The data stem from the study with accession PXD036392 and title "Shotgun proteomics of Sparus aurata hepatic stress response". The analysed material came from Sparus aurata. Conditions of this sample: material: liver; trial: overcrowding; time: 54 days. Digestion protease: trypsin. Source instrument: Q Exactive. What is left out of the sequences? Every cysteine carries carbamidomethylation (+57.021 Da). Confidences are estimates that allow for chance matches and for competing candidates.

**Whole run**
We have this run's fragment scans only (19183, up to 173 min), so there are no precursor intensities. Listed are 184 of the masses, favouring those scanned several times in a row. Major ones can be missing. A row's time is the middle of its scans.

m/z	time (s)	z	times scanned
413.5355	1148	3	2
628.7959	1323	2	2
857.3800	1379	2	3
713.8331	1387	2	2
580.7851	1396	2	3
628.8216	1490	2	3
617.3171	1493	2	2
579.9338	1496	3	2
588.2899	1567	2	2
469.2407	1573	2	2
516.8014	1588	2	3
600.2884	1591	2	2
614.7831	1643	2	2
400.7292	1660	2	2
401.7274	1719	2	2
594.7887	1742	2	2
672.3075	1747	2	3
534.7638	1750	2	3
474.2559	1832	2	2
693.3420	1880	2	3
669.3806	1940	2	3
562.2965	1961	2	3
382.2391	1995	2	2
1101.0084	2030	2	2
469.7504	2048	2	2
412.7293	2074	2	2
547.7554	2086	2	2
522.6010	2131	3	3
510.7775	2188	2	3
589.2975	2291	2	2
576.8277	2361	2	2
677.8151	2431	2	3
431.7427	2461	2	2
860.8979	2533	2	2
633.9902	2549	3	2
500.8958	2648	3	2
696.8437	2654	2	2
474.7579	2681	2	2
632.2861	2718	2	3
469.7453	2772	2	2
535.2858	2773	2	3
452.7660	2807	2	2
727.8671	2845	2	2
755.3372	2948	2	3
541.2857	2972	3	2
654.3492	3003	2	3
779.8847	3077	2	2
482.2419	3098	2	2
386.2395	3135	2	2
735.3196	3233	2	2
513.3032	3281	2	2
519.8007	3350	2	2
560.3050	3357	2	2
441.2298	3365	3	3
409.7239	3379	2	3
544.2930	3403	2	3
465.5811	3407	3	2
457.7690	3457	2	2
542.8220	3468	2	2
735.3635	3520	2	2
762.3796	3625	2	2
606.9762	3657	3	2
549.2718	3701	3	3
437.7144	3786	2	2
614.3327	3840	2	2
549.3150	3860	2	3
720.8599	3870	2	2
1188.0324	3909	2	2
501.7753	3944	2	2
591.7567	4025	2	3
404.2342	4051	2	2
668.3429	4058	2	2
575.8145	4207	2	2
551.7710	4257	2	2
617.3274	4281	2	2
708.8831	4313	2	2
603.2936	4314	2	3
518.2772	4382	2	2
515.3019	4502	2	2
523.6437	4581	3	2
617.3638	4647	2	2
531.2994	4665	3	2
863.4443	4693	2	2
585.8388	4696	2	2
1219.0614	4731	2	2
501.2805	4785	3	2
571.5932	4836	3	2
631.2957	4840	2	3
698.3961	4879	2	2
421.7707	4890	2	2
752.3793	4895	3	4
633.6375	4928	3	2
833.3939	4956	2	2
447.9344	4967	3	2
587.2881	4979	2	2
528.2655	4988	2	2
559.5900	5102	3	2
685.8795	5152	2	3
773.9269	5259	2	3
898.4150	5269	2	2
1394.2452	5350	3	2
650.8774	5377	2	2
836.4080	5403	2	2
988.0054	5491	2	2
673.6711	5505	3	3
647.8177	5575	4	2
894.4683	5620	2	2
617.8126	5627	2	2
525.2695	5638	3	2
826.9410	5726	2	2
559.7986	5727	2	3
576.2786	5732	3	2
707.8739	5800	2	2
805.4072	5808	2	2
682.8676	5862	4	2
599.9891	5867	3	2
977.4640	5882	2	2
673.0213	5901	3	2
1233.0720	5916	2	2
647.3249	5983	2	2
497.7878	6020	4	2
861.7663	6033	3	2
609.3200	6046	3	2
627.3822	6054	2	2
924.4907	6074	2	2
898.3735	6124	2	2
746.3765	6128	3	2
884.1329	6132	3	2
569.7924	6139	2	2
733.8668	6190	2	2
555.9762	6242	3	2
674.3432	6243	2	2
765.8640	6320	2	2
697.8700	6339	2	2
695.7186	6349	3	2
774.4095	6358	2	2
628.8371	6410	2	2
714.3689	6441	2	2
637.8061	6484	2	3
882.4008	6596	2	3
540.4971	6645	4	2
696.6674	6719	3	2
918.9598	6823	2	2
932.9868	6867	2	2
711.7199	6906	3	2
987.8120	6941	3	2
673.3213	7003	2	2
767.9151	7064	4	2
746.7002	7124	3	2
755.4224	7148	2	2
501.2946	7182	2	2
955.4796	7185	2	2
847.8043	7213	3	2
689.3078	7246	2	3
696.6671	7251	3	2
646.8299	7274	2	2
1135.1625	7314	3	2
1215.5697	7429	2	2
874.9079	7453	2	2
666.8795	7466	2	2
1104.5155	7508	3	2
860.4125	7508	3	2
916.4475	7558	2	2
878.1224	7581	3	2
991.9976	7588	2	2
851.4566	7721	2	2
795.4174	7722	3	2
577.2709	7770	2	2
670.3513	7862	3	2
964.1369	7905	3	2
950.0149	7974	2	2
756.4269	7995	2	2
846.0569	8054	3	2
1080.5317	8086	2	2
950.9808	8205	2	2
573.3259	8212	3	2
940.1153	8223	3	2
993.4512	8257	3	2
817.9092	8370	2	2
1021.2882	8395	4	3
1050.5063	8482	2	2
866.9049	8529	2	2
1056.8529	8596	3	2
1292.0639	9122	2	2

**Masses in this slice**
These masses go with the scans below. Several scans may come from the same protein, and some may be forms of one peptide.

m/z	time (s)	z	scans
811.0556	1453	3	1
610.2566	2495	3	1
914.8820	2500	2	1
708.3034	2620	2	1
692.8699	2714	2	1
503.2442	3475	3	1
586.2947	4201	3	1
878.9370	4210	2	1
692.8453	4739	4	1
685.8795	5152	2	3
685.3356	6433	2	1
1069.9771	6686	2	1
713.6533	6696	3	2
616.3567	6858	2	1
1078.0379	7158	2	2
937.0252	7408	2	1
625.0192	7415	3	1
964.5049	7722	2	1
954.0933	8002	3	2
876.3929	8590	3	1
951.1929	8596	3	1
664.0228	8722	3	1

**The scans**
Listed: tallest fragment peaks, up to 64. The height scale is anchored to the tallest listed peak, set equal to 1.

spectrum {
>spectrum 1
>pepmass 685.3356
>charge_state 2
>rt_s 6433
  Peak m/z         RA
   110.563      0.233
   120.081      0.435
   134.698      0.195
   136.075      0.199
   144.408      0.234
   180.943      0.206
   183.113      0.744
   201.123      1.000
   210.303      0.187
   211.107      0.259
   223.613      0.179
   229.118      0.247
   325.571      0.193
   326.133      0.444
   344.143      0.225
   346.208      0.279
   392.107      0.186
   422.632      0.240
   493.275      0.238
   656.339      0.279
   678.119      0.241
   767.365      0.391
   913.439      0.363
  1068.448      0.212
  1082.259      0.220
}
Peptide: EVDLEQYFQAK
Confidence: confident
Source protein: 2',3'-cyclic-nucleotide 3'-phosphodiesterase (cnp, A0A671XM69)
Fragment annotation: 120.081 -> imm F, 136.075 -> imm Y, 201.123 -> a2, 211.107 -> b2-H2O, 229.118 -> b2, 326.133 -> b3-H2O, 344.143 -> b3, 346.208 -> y3, 493.275 -> y4, 656.339 -> y5, 767.365 -> y6-NH3, 913.439 -> y7

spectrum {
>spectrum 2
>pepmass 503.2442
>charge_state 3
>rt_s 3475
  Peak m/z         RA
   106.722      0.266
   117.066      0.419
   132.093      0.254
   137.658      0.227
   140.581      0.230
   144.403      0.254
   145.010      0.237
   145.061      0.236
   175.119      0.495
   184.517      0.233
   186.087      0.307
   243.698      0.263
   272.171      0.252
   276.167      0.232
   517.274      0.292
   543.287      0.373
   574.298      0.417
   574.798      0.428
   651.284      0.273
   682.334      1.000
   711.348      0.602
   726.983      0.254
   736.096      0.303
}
Peptide: SGSENELRDMITR
Confidence: probable
Source protein: Alpha-amylase (LOC115571918, A0A671YDE8)
Fragment annotation: 117.066 -> a2, 145.061 -> b2, 175.119 -> y1, 276.167 -> y2, 517.274 -> y8^2+, 574.298 -> y9^2+, 574.798 -> y9^2+ isotope, 682.334 -> y11^2+

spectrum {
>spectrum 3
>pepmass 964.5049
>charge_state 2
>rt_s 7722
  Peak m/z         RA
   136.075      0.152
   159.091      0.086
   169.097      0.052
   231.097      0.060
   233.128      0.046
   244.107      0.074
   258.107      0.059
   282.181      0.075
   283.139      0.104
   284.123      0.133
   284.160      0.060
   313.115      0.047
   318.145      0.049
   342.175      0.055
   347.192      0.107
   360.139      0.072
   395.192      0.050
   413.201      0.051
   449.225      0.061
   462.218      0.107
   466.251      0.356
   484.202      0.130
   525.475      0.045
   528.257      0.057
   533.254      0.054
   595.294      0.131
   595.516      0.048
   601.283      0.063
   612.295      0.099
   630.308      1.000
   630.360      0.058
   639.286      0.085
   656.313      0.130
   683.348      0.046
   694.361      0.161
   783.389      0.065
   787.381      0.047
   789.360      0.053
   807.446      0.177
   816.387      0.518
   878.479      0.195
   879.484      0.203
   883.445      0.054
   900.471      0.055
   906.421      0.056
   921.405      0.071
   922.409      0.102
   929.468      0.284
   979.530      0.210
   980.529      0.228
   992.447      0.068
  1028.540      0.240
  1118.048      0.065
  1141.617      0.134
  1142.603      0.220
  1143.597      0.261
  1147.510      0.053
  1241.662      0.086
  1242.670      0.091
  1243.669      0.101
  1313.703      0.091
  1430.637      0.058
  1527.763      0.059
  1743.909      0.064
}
Peptide: VSLTEEQLVLWPADAEK
Confidence: confident
Source protein: 2',3'-cyclic-nucleotide 3'-phosphodiesterase (cnp, A0A671XM69)
Fragment annotation: 159.091 -> imm W, 169.097 -> b2-H2O, 258.107 -> internal ADA, 282.181 -> b3-H2O, 284.123 -> internal PAD, 347.192 -> y3, 360.139 -> internal TEE, 462.218 -> y4, 484.202 -> internal PADAE, 533.254 -> y5, 612.295 -> y6-H2O, 630.308 -> y6, 787.381 -> b7, 816.387 -> y7, 883.445 -> b8-NH3, 900.471 -> b8, 929.468 -> y8, 1028.540 -> y9, 1141.617 -> y10, 1527.763 -> y13
Probable co-eluting peptide: WGVNAQPYSGSPANFAVYTAIVEPHGR/3 at m/z 963.48, with 244.107 -> b2, 466.251 -> y4, 528.257 -> b5, 595.294 -> y5, 656.313 -> b6, 694.361 -> y6, 807.446 -> y7, 878.479 -> y8, 979.530 -> y9, 1147.510 -> b11, 1241.662 -> y11

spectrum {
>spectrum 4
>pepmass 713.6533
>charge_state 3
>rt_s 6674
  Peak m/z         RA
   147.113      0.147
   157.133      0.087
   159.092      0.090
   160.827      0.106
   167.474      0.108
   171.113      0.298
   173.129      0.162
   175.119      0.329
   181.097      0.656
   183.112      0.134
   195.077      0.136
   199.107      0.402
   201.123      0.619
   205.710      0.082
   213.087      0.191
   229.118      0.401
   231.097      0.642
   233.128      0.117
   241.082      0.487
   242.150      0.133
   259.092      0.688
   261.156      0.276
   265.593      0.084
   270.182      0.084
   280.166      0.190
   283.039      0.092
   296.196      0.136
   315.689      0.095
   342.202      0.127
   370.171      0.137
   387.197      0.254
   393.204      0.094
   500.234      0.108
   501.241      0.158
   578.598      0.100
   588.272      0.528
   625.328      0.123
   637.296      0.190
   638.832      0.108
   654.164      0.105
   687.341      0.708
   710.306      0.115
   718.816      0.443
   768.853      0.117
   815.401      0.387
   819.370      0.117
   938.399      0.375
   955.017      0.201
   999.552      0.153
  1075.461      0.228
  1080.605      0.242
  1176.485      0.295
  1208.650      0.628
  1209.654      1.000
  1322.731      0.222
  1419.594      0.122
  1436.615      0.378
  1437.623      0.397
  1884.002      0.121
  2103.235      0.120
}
Peptide: EEFPTVPYTHWDFNDNK
Confidence: confident
Source protein: Alpha-amylase (LOC115571918, A0A671YDE8)
Fragment annotation: 147.113 -> y1, 159.092 -> imm W, 231.097 -> a2, 241.082 -> b2-H2O, 259.092 -> b2, 261.156 -> y2, 578.598 -> y14^3+, 637.296 -> y5, 710.306 -> y11-NH3^2+, 718.816 -> y11^2+, 938.399 -> y7, 1075.461 -> y8, 1419.594 -> y11-NH3, 1436.615 -> y11, 1437.623 -> y11 isotope
Probable co-eluting peptide: DILLRPELEEIQVSNPDR/3 at m/z 712.71, with 175.119 -> y1, 229.118 -> b2, 342.202 -> b3, 387.197 -> y3, 501.241 -> y4, 588.272 -> y5, 687.341 -> y6, 815.401 -> y7, 1208.650 -> b10

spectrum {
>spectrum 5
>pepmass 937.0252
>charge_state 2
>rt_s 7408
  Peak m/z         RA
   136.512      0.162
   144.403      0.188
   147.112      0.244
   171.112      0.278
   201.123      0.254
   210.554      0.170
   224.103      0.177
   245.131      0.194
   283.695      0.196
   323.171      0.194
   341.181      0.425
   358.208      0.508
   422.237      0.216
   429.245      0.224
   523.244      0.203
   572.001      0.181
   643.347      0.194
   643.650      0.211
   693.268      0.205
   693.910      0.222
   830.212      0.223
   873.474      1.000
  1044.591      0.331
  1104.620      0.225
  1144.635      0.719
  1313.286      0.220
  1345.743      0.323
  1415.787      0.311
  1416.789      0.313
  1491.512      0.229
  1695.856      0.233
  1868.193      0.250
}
Peptide: VASTVASLTGLPFVTAPNK
Confidence: probable
Source protein: Fumarate hydratase, mitochondrial (FH, A0A671VNF3)
Fragment annotation: 147.112 -> y1, 171.112 -> b2, 201.123 -> internal TV, 341.181 -> b4-H2O, 358.208 -> y3, 429.245 -> y4, 873.474 -> y8, 1144.635 -> y11, 1415.787 -> y14, 1416.789 -> y14 isotope

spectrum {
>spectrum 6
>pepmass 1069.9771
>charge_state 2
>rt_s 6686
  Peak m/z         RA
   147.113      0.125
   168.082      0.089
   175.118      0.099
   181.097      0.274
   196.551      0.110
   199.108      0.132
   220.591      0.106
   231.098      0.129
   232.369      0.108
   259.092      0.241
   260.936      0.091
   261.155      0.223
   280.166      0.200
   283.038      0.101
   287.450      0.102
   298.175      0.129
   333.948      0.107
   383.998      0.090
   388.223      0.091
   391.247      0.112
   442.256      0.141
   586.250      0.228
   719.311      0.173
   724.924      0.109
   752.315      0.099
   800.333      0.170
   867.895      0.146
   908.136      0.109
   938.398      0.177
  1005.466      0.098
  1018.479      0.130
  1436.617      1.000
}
Same neutral mass as scan 4, in a different charge state and at about the same time. Shared peaks include that scan's b2, y1, y2, y7 and y11.
Peptide: EEFPTVPYTHWDFNDNK
Confidence: probable
Source protein: Alpha-amylase (LOC115571918, A0A671YDE8)
Fragment annotation: 147.113 -> y1, 181.097 -> internal PT-H2O, 199.108 -> internal PT, 231.098 -> a2, 259.092 -> b2, 261.155 -> y2, 280.166 -> internal PTV-H2O, 298.175 -> internal PTV, 586.250 -> b5-H2O, 752.315 -> y6, 800.333 -> internal PYTHWD, 938.398 -> y7, 1436.617 -> y11

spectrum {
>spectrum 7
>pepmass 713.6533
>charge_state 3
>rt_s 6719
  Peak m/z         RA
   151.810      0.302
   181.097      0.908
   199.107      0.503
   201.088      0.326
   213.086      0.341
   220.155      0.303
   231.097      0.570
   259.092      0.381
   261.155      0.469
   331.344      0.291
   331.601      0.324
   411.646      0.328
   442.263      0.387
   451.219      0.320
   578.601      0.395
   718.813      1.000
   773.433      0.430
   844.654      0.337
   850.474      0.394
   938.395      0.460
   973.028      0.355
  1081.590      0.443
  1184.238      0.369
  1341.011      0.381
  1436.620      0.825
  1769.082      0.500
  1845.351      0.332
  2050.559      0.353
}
Same precursor as scan 4. Recurring here: scan 4's b2, y2, y7, y11, y11^2+ and y14^3+.
Peptide: EEFPTVPYTHWDFNDNK
Confidence: probable
Source protein: Alpha-amylase (LOC115571918, A0A671YDE8)
Fragment annotation: 231.097 -> a2, 259.092 -> b2, 261.155 -> y2, 578.601 -> y14^3+, 718.813 -> y11^2+, 938.395 -> y7, 1436.620 -> y11

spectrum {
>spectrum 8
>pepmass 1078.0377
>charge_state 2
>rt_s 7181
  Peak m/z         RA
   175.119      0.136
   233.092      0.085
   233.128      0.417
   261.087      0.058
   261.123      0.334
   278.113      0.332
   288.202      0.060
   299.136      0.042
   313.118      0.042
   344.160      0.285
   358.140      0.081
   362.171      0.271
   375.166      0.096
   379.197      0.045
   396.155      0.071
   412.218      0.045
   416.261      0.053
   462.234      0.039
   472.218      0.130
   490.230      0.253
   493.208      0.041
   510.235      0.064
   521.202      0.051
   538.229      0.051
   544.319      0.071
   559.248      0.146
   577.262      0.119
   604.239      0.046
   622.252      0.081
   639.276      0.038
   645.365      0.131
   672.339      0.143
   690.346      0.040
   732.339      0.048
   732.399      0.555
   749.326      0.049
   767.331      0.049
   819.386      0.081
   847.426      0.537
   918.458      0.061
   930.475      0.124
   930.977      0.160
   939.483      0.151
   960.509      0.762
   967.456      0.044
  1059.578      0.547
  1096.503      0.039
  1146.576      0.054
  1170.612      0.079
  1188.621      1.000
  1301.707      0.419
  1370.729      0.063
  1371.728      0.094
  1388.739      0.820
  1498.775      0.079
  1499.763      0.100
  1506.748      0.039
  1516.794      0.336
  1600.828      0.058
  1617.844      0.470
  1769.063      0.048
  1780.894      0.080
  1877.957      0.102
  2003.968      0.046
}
Peptide: YNPYTQSIEVLDSTQQLR
Confidence: confident
Source protein: Phenylalanine-4-hydroxylase (PAH, A0A671WT04)
Fragment annotation: 175.119 -> y1, 233.128 -> internal PY-CO, 261.087 -> b2-NH3, 261.123 -> internal PY, 278.113 -> b2, 288.202 -> y2, 344.160 -> internal PYT-H2O, 358.140 -> b3-NH3, 362.171 -> internal PYT, 375.166 -> b3, 416.261 -> y3, 490.230 -> internal PYTQ, 510.235 -> a4, 521.202 -> b4-NH3, 538.229 -> b4, 544.319 -> y4, 577.262 -> internal PYTQS, 622.252 -> b5-NH3, 639.276 -> b5, 645.365 -> y5, 690.346 -> internal PYTQSI, 732.399 -> y6, 749.326 -> b6-H2O, 767.331 -> b6, 847.426 -> y7, 930.475 -> y16-H2O^2+, 930.977 -> y16-NH3^2+, 939.483 -> y16^2+, 960.509 -> y8, 967.456 -> b8, 1059.578 -> y9, 1170.612 -> y10-H2O, 1188.621 -> y10, 1301.707 -> y11, 1370.729 -> y12-H2O, 1371.728 -> y12-H2O isotope, 1388.739 -> y12, 1498.775 -> y13-H2O, 1499.763 -> y13-NH3, 1516.794 -> y13, 1600.828 -> y14-NH3, 1617.844 -> y14, 1780.894 -> y15, 1877.957 -> y16

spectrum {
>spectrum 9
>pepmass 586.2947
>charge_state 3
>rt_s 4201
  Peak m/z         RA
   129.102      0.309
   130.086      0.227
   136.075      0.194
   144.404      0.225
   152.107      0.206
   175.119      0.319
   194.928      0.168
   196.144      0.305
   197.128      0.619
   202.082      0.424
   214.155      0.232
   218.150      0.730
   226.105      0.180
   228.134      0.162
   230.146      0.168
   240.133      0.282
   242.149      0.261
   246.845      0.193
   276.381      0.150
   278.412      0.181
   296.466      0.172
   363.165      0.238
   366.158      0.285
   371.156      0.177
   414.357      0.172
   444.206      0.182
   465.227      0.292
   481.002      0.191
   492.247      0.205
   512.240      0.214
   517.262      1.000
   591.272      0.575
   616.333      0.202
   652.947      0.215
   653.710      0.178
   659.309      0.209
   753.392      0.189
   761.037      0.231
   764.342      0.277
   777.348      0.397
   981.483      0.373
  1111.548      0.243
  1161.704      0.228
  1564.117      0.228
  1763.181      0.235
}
Peptide: QLSNSFVPMHVPSDAK
Confidence: probable
Source protein: Ependymin-like 1 (LOC115570712, A0A671VR30)
Fragment annotation: 129.102 -> y1-H2O, 130.086 -> y1-NH3, 214.155 -> a2, 218.150 -> y2, 242.149 -> b2, 366.158 -> internal PMH, 371.156 -> internal PSDA, 465.227 -> internal VPMH, 512.240 -> b5-H2O, 517.262 -> y5, 616.333 -> y6, 659.309 -> b6-H2O, 753.392 -> y7, 981.483 -> y9

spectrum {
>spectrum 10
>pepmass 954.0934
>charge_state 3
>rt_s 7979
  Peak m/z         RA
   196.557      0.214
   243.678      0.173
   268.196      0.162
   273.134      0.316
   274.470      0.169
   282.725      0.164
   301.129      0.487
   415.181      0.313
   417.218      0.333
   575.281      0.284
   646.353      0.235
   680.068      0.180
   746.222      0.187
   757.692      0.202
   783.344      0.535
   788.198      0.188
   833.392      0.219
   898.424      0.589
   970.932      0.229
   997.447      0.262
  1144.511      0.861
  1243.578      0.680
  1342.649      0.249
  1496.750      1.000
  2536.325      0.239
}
Peptide: NWGEGWGFMPNGNAVVFVDNHDNQR
Confidence: probable
Source protein: Alpha-amylase (LOC115571918, A0A671YDE8)
Fragment annotation: 273.134 -> a2, 301.129 -> b2, 417.218 -> y3, 783.344 -> y6, 898.424 -> y16^2+, 997.447 -> y8, 1144.511 -> y9, 1243.578 -> y10, 1342.649 -> y11

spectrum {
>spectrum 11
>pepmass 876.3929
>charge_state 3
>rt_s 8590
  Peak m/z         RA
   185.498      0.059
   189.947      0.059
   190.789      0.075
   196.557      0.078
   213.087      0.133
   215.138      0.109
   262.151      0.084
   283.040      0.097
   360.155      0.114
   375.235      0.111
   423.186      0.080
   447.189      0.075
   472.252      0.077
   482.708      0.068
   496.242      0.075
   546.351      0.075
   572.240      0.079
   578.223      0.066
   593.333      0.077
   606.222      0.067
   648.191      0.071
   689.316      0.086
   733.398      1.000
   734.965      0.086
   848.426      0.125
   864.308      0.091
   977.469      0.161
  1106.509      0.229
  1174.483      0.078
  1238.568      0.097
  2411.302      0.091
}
Peptide: EIESMVLNDPDFMEEDPNFLSR
Confidence: probable
Source protein: Acyl-coenzyme A oxidase (ACOX1, A0A671YI28)
Fragment annotation: 213.087 -> internal DP, 215.138 -> a2, 262.151 -> y2, 360.155 -> internal PDF, 375.235 -> y3, 447.189 -> internal ESMV, 472.252 -> internal PNFL, 572.240 -> b5-H2O, 689.316 -> b6, 733.398 -> y6, 848.426 -> y7, 977.469 -> y8, 1106.509 -> y9

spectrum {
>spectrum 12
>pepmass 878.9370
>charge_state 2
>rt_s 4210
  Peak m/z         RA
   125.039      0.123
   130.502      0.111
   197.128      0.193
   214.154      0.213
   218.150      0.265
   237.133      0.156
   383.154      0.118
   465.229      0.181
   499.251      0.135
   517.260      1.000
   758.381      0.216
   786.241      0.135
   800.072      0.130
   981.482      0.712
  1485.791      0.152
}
Same neutral mass as scan 9, at another charge and at about the same time. The peaks in common include that scan's y2, y5 and y9.
Peptide: QLSNSFVPMHVPSDAK
Confidence: probable
Source protein: Ependymin-like 1 (LOC115570712, A0A671VR30)
Fragment annotation: 197.128 -> internal VP, 214.154 -> a2, 218.150 -> y2, 237.133 -> internal HV, 465.229 -> internal VPMH, 499.251 -> y5-H2O, 517.260 -> y5, 758.381 -> y14^2+, 981.482 -> y9

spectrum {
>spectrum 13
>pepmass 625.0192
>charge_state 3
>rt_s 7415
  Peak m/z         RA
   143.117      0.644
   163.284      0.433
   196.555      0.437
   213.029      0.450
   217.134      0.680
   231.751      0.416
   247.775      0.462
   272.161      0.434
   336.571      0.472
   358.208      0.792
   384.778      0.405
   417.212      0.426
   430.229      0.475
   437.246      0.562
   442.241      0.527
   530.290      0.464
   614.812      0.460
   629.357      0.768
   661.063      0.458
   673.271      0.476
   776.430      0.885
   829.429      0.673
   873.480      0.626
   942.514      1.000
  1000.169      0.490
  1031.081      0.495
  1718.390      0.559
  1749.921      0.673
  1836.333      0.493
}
Peptide: VASTVASLTGLPFVTAPNK
Confidence: probable
Source protein: Fumarate hydratase, mitochondrial (FH, A0A671VNF3)
Fragment annotation: 143.117 -> a2, 272.161 -> internal TVA, 358.208 -> y3, 437.246 -> y8^2+, 530.290 -> y5, 629.357 -> y6, 776.430 -> y7, 873.480 -> y8

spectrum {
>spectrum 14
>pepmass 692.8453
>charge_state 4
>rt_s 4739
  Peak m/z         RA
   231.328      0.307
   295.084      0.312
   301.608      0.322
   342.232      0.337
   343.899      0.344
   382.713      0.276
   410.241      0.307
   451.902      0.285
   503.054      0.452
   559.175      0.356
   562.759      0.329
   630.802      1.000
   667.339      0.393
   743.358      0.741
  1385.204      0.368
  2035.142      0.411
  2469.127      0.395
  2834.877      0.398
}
Peptide: HQSEIRPGEPEPQILDFQTQQYK
Confidence: possible
Source protein: Acyl-coenzyme A oxidase (ACOX1, A0A671YI28), if the peptide is right
Fragment annotation: 630.802 -> b11^2+, 667.339 -> y5, 743.358 -> b13^2+

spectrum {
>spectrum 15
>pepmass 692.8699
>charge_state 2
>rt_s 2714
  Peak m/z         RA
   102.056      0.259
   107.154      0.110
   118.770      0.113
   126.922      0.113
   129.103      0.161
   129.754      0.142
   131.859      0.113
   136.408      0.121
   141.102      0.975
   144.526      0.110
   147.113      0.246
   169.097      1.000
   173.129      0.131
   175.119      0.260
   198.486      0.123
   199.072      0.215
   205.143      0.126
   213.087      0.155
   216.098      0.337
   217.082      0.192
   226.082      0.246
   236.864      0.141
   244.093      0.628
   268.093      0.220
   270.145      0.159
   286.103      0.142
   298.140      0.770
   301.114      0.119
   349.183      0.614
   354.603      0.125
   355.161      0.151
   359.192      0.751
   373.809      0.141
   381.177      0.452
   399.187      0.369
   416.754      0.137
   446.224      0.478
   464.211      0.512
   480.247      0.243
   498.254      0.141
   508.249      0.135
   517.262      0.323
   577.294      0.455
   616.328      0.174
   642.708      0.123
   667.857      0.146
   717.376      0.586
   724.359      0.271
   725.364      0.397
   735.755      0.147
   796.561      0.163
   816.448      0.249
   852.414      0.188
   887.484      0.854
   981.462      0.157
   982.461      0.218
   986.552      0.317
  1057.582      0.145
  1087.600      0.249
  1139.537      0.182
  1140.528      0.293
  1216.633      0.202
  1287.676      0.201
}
Peptide: PAETVAVTVASPDK
Confidence: confident
Source protein: 2',3'-cyclic-nucleotide 3'-phosphodiesterase (cnp, A0A671XM69)
Fragment annotation: 102.056 -> imm E, 129.103 -> y1-H2O, 141.102 -> a2, 147.113 -> y1, 169.097 -> b2, 213.087 -> internal PD, 270.145 -> a3, 298.140 -> b3, 359.192 -> y3, 381.177 -> b4-H2O, 399.187 -> b4, 446.224 -> y4, 480.247 -> b5-H2O, 498.254 -> b5, 517.262 -> y5, 616.328 -> y6, 717.376 -> y7, 816.448 -> y8, 887.484 -> y9, 986.552 -> y10, 1087.600 -> y11, 1216.633 -> y12, 1287.676 -> y13

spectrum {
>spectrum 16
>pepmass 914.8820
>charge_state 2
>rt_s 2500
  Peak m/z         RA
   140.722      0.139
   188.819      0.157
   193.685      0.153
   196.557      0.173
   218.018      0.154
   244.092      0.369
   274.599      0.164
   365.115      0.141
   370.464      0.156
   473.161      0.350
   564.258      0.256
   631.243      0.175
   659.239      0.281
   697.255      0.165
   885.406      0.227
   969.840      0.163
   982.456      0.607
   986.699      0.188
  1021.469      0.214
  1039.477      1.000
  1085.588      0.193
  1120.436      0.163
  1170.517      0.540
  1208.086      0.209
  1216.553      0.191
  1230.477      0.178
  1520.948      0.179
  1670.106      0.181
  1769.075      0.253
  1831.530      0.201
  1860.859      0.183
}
Peptide: DQNDWMGPPSHGDGSTK
Confidence: probable
Source protein: Alpha-amylase (LOC115571918, A0A671YDE8)
Fragment annotation: 244.092 -> b2, 473.161 -> b4, 564.258 -> y6, 631.243 -> a5, 659.239 -> b5, 885.406 -> y9, 982.456 -> y10, 1021.469 -> y11-H2O, 1039.477 -> y11, 1170.517 -> y12

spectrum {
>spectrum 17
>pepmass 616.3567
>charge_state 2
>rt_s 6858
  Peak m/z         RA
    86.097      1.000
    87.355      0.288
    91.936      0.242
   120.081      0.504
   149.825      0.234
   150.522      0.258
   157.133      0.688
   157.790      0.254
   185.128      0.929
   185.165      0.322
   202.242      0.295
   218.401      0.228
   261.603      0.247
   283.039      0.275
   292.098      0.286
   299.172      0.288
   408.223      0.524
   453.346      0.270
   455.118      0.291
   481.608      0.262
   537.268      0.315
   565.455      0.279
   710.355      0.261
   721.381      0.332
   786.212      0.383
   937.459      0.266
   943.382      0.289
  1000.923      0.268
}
Peptide: ALVLNALENFK
Confidence: probable
Source protein: Cytochrome P450, family 7, subfamily A, polypeptide 1 (CYP7A1, A0A671UC51)
Fragment annotation: 86.097 -> imm L/I, 120.081 -> imm F, 157.133 -> a2, 185.128 -> b2, 299.172 -> internal LNA, 408.223 -> y3, 537.268 -> y4, 721.381 -> y6

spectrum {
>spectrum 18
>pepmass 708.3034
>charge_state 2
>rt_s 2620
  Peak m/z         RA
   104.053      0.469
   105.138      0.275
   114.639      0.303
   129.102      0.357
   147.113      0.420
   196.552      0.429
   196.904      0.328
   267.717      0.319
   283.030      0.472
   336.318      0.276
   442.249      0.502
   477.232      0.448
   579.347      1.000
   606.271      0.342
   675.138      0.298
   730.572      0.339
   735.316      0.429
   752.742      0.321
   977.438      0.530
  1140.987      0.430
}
Peptide: GSMYLEEETDNK
Confidence: probable
Source protein: Phenylalanine-4-hydroxylase (PAH, A0A671WT04)
Fragment annotation: 104.053 -> imm M, 129.102 -> y1-H2O, 147.113 -> y1, 477.232 -> y4, 606.271 -> y5, 735.316 -> y6, 977.438 -> y8

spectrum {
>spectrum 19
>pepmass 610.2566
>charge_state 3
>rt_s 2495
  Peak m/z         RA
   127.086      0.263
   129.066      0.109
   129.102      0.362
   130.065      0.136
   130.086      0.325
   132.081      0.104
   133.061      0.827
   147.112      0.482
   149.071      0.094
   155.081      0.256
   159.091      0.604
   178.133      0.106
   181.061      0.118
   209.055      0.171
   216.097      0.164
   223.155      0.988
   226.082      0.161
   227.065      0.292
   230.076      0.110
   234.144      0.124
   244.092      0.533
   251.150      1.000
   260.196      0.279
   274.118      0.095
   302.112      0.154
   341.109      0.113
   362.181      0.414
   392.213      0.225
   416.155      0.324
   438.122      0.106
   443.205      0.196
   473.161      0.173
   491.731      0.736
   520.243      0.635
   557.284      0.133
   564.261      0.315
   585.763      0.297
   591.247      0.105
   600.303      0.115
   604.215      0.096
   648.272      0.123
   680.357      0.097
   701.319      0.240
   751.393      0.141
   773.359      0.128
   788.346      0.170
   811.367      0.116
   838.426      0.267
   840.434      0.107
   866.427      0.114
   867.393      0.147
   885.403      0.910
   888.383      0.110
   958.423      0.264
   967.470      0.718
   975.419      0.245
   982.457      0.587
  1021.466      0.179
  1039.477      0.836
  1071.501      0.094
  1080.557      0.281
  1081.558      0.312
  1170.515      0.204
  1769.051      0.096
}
The same neutral mass as scan 16, at another charge and at about the same time. Recurring here: that scan's b2, b4, y6, y9, y10, y11 and y12.
Peptide: DQNDWMGPPSHGDGSTK
Confidence: confident
Source protein: Alpha-amylase (LOC115571918, A0A671YDE8)
Fragment annotation: 127.086 -> internal GP-CO, 129.102 -> y1-H2O, 130.086 -> y1-NH3, 147.112 -> y1, 155.081 -> internal GP, 159.091 -> imm W, 216.097 -> a2, 226.082 -> b2-H2O, 227.065 -> b2-NH3, 230.076 -> internal ND, 244.092 -> b2, 274.118 -> y6-NH3^2+, 302.112 -> internal DW, 341.109 -> b3-NH3, 392.213 -> y4, 416.155 -> internal NDW, 443.205 -> y9^2+, 473.161 -> b4, 491.731 -> y10^2+, 520.243 -> y11^2+, 564.261 -> y6, 585.763 -> y12^2+, 591.247 -> internal PPSHGD, 701.319 -> y7, 788.346 -> y8, 867.393 -> y9-H2O, 885.403 -> y9, 982.457 -> y10, 1021.466 -> y11-H2O, 1039.477 -> y11, 1170.515 -> y12
Probable co-eluting peptide: HLESAGFSELK/2 at m/z 609.31, with 251.150 -> b2, 260.196 -> y2, 680.357 -> y6, 751.393 -> y7, 838.426 -> y8, 958.423 -> b9, 967.470 -> y9, 1071.501 -> b10, 1080.557 -> y10

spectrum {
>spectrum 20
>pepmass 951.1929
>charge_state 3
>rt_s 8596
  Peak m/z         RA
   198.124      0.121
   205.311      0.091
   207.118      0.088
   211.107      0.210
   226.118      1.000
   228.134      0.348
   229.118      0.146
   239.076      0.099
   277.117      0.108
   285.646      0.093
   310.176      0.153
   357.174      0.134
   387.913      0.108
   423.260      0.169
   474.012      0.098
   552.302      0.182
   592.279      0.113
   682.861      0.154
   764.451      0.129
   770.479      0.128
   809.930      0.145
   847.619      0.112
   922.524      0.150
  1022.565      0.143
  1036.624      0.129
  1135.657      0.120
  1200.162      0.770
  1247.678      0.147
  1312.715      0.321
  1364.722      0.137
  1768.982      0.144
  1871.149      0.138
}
Peptide: VQPQPVSARPTVVDINDLASLVEIYK
Confidence: probable
Source protein: Acyl-coenzyme A oxidase (ACOX1, A0A671YI28)
Fragment annotation: 211.107 -> b2-NH3, 228.134 -> b2, 310.176 -> y2, 423.260 -> y3, 552.302 -> y4, 764.451 -> y6, 922.524 -> y8, 1200.162 -> y22^2+, 1312.715 -> y24^2+

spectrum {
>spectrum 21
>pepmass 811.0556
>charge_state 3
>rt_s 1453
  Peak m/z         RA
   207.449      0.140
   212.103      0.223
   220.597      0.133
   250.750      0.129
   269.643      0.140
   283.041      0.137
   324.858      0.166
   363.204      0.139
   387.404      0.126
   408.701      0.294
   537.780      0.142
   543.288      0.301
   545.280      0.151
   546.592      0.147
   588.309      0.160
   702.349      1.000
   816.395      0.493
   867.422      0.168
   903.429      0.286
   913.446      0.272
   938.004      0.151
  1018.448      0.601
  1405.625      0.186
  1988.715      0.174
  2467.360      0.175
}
Peptide: RATTSANPNLGSGSVDSPSSGGQQR
Confidence: probable
Source protein: Carboxyl-terminal PDZ ligand of neuronal nitric oxide synthase protein (NOS1AP, A0A671VWX5)
Fragment annotation: 212.103 -> internal NP, 408.701 -> y8^2+, 545.280 -> y5, 588.309 -> b6, 702.349 -> b7, 816.395 -> y8, 903.429 -> y9, 913.446 -> b9, 1018.448 -> y10, 1405.625 -> y15

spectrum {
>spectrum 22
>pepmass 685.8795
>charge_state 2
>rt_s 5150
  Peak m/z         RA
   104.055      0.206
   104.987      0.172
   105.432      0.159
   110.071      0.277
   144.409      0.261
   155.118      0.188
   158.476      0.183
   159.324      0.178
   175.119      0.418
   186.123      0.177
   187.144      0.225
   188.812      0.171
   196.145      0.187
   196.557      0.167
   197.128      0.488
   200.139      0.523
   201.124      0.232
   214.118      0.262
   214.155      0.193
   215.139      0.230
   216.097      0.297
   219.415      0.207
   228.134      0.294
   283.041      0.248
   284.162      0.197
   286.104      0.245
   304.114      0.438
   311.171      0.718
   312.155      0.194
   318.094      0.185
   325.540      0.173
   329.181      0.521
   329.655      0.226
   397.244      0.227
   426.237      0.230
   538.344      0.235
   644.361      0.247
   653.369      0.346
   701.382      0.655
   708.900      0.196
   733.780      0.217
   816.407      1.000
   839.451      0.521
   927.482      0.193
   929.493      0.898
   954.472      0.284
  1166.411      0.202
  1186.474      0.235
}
Peptide: LTNILDGGPELTK
Confidence: confident
Source protein: Acyl-coenzyme A oxidase (ACOX1, A0A671YI28)
Fragment annotation: 187.144 -> a2, 197.128 -> b2-H2O, 215.139 -> b2, 311.171 -> b3-H2O, 312.155 -> b3-NH3, 329.181 -> b3, 644.361 -> y6, 701.382 -> y7, 816.407 -> y8, 929.493 -> y9

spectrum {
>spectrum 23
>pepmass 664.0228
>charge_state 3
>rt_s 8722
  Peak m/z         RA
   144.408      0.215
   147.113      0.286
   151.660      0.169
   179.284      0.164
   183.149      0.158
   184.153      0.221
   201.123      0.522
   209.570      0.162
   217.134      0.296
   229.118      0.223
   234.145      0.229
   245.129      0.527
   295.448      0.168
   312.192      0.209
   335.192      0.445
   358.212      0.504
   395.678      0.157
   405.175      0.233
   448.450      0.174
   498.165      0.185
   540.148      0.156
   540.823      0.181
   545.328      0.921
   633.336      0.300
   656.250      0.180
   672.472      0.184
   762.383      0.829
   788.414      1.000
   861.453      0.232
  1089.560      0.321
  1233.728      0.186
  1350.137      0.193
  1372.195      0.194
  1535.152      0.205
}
Peptide: PFIFQEVIDLGGEPITSK
Confidence: confident
Source protein: Alpha-amylase (LOC115571918, A0A671YDE8)
Fragment annotation: 147.113 -> y1, 201.123 -> internal EV-CO, 217.134 -> a2, 229.118 -> internal EV, 234.145 -> y2, 245.129 -> b2, 312.192 -> internal PIT, 335.192 -> y3, 358.212 -> b3, 405.175 -> internal FQE, 545.328 -> y5, 633.336 -> b5, 762.383 -> b6, 788.414 -> y8, 861.453 -> b7, 1089.560 -> b9

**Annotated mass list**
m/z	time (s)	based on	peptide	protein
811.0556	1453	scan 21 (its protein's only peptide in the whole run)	RATTSANPNLGSGSVDSPSSGGQQR	NOS1AP (rests on one peptide)
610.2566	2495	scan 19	DQNDWMGPPSHGDGSTK	Alpha-amylase (A0A671YDE8)
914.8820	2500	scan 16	DQNDWMGPPSHGDGSTK	Alpha-amylase (A0A671YDE8)
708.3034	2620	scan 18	GSMYLEEETDNK	PAH
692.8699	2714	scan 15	PAETVAVTVASPDK	cnp
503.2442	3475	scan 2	SGSENELRDMITR	Alpha-amylase (A0A671YDE8)
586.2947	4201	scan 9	QLSNSFVPMHVPSDAK	Ependymin-like 1 (A0A671VR30)
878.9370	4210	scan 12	QLSNSFVPMHVPSDAK	Ependymin-like 1 (A0A671VR30)
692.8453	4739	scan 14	HQSEIRPGEPEPQILDFQTQQYK (uncertain)	ACOX1, if the peptide is right
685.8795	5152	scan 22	LTNILDGGPELTK	ACOX1
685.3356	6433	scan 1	EVDLEQYFQAK	cnp
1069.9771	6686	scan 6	EEFPTVPYTHWDFNDNK	Alpha-amylase (A0A671YDE8)
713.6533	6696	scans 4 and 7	EEFPTVPYTHWDFNDNK	Alpha-amylase (A0A671YDE8)
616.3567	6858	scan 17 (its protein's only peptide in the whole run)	ALVLNALENFK	CYP7A1 (rests on one peptide)
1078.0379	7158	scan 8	YNPYTQSIEVLDSTQQLR	PAH
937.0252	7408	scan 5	VASTVASLTGLPFVTAPNK	Fumarate hydratase, mitochondrial (A0A671VNF3)
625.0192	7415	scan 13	VASTVASLTGLPFVTAPNK	Fumarate hydratase, mitochondrial (A0A671VNF3)
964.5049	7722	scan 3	VSLTEEQLVLWPADAEK	cnp
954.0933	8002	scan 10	NWGEGWGFMPNGNAVVFVDNHDNQR	Alpha-amylase (A0A671YDE8)
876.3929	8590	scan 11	EIESMVLNDPDFMEEDPNFLSR	ACOX1
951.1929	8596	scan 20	VQPQPVSARPTVVDINDLASLVEIYK	ACOX1
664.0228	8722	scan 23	PFIFQEVIDLGGEPITSK	Alpha-amylase (A0A671YDE8)

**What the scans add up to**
- Scans 1, 3 and 15: 3 peptides of 2',3'-cyclic-nucleotide 3'-phosphodiesterase (cnp, A0A671XM69). These scans cover residues 222-235, 549-559 and 612-628 of its 734 residues.
- Scans 2, 4, 6, 7, 10, 16, 19 and 23: 5 peptides of Alpha-amylase (LOC115571918, A0A671YDE8). These scans cover residues 110-122, 161-177, 265-282, 316-340 and 390-406 of its 534 residues.
- Scans 8 and 18: 2 peptides of Phenylalanine-4-hydroxylase (PAH, A0A671WT04). These scans cover residues 29-40 and 423-440 of its 467 residues.
- Scans 11, 20 and 22: 3 peptides of Acyl-coenzyme A oxidase (ACOX1, A0A671YI28). These scans cover residues 19-31, 35-56 and 463-488 of its 661 residues. Scan 14 may belong here too.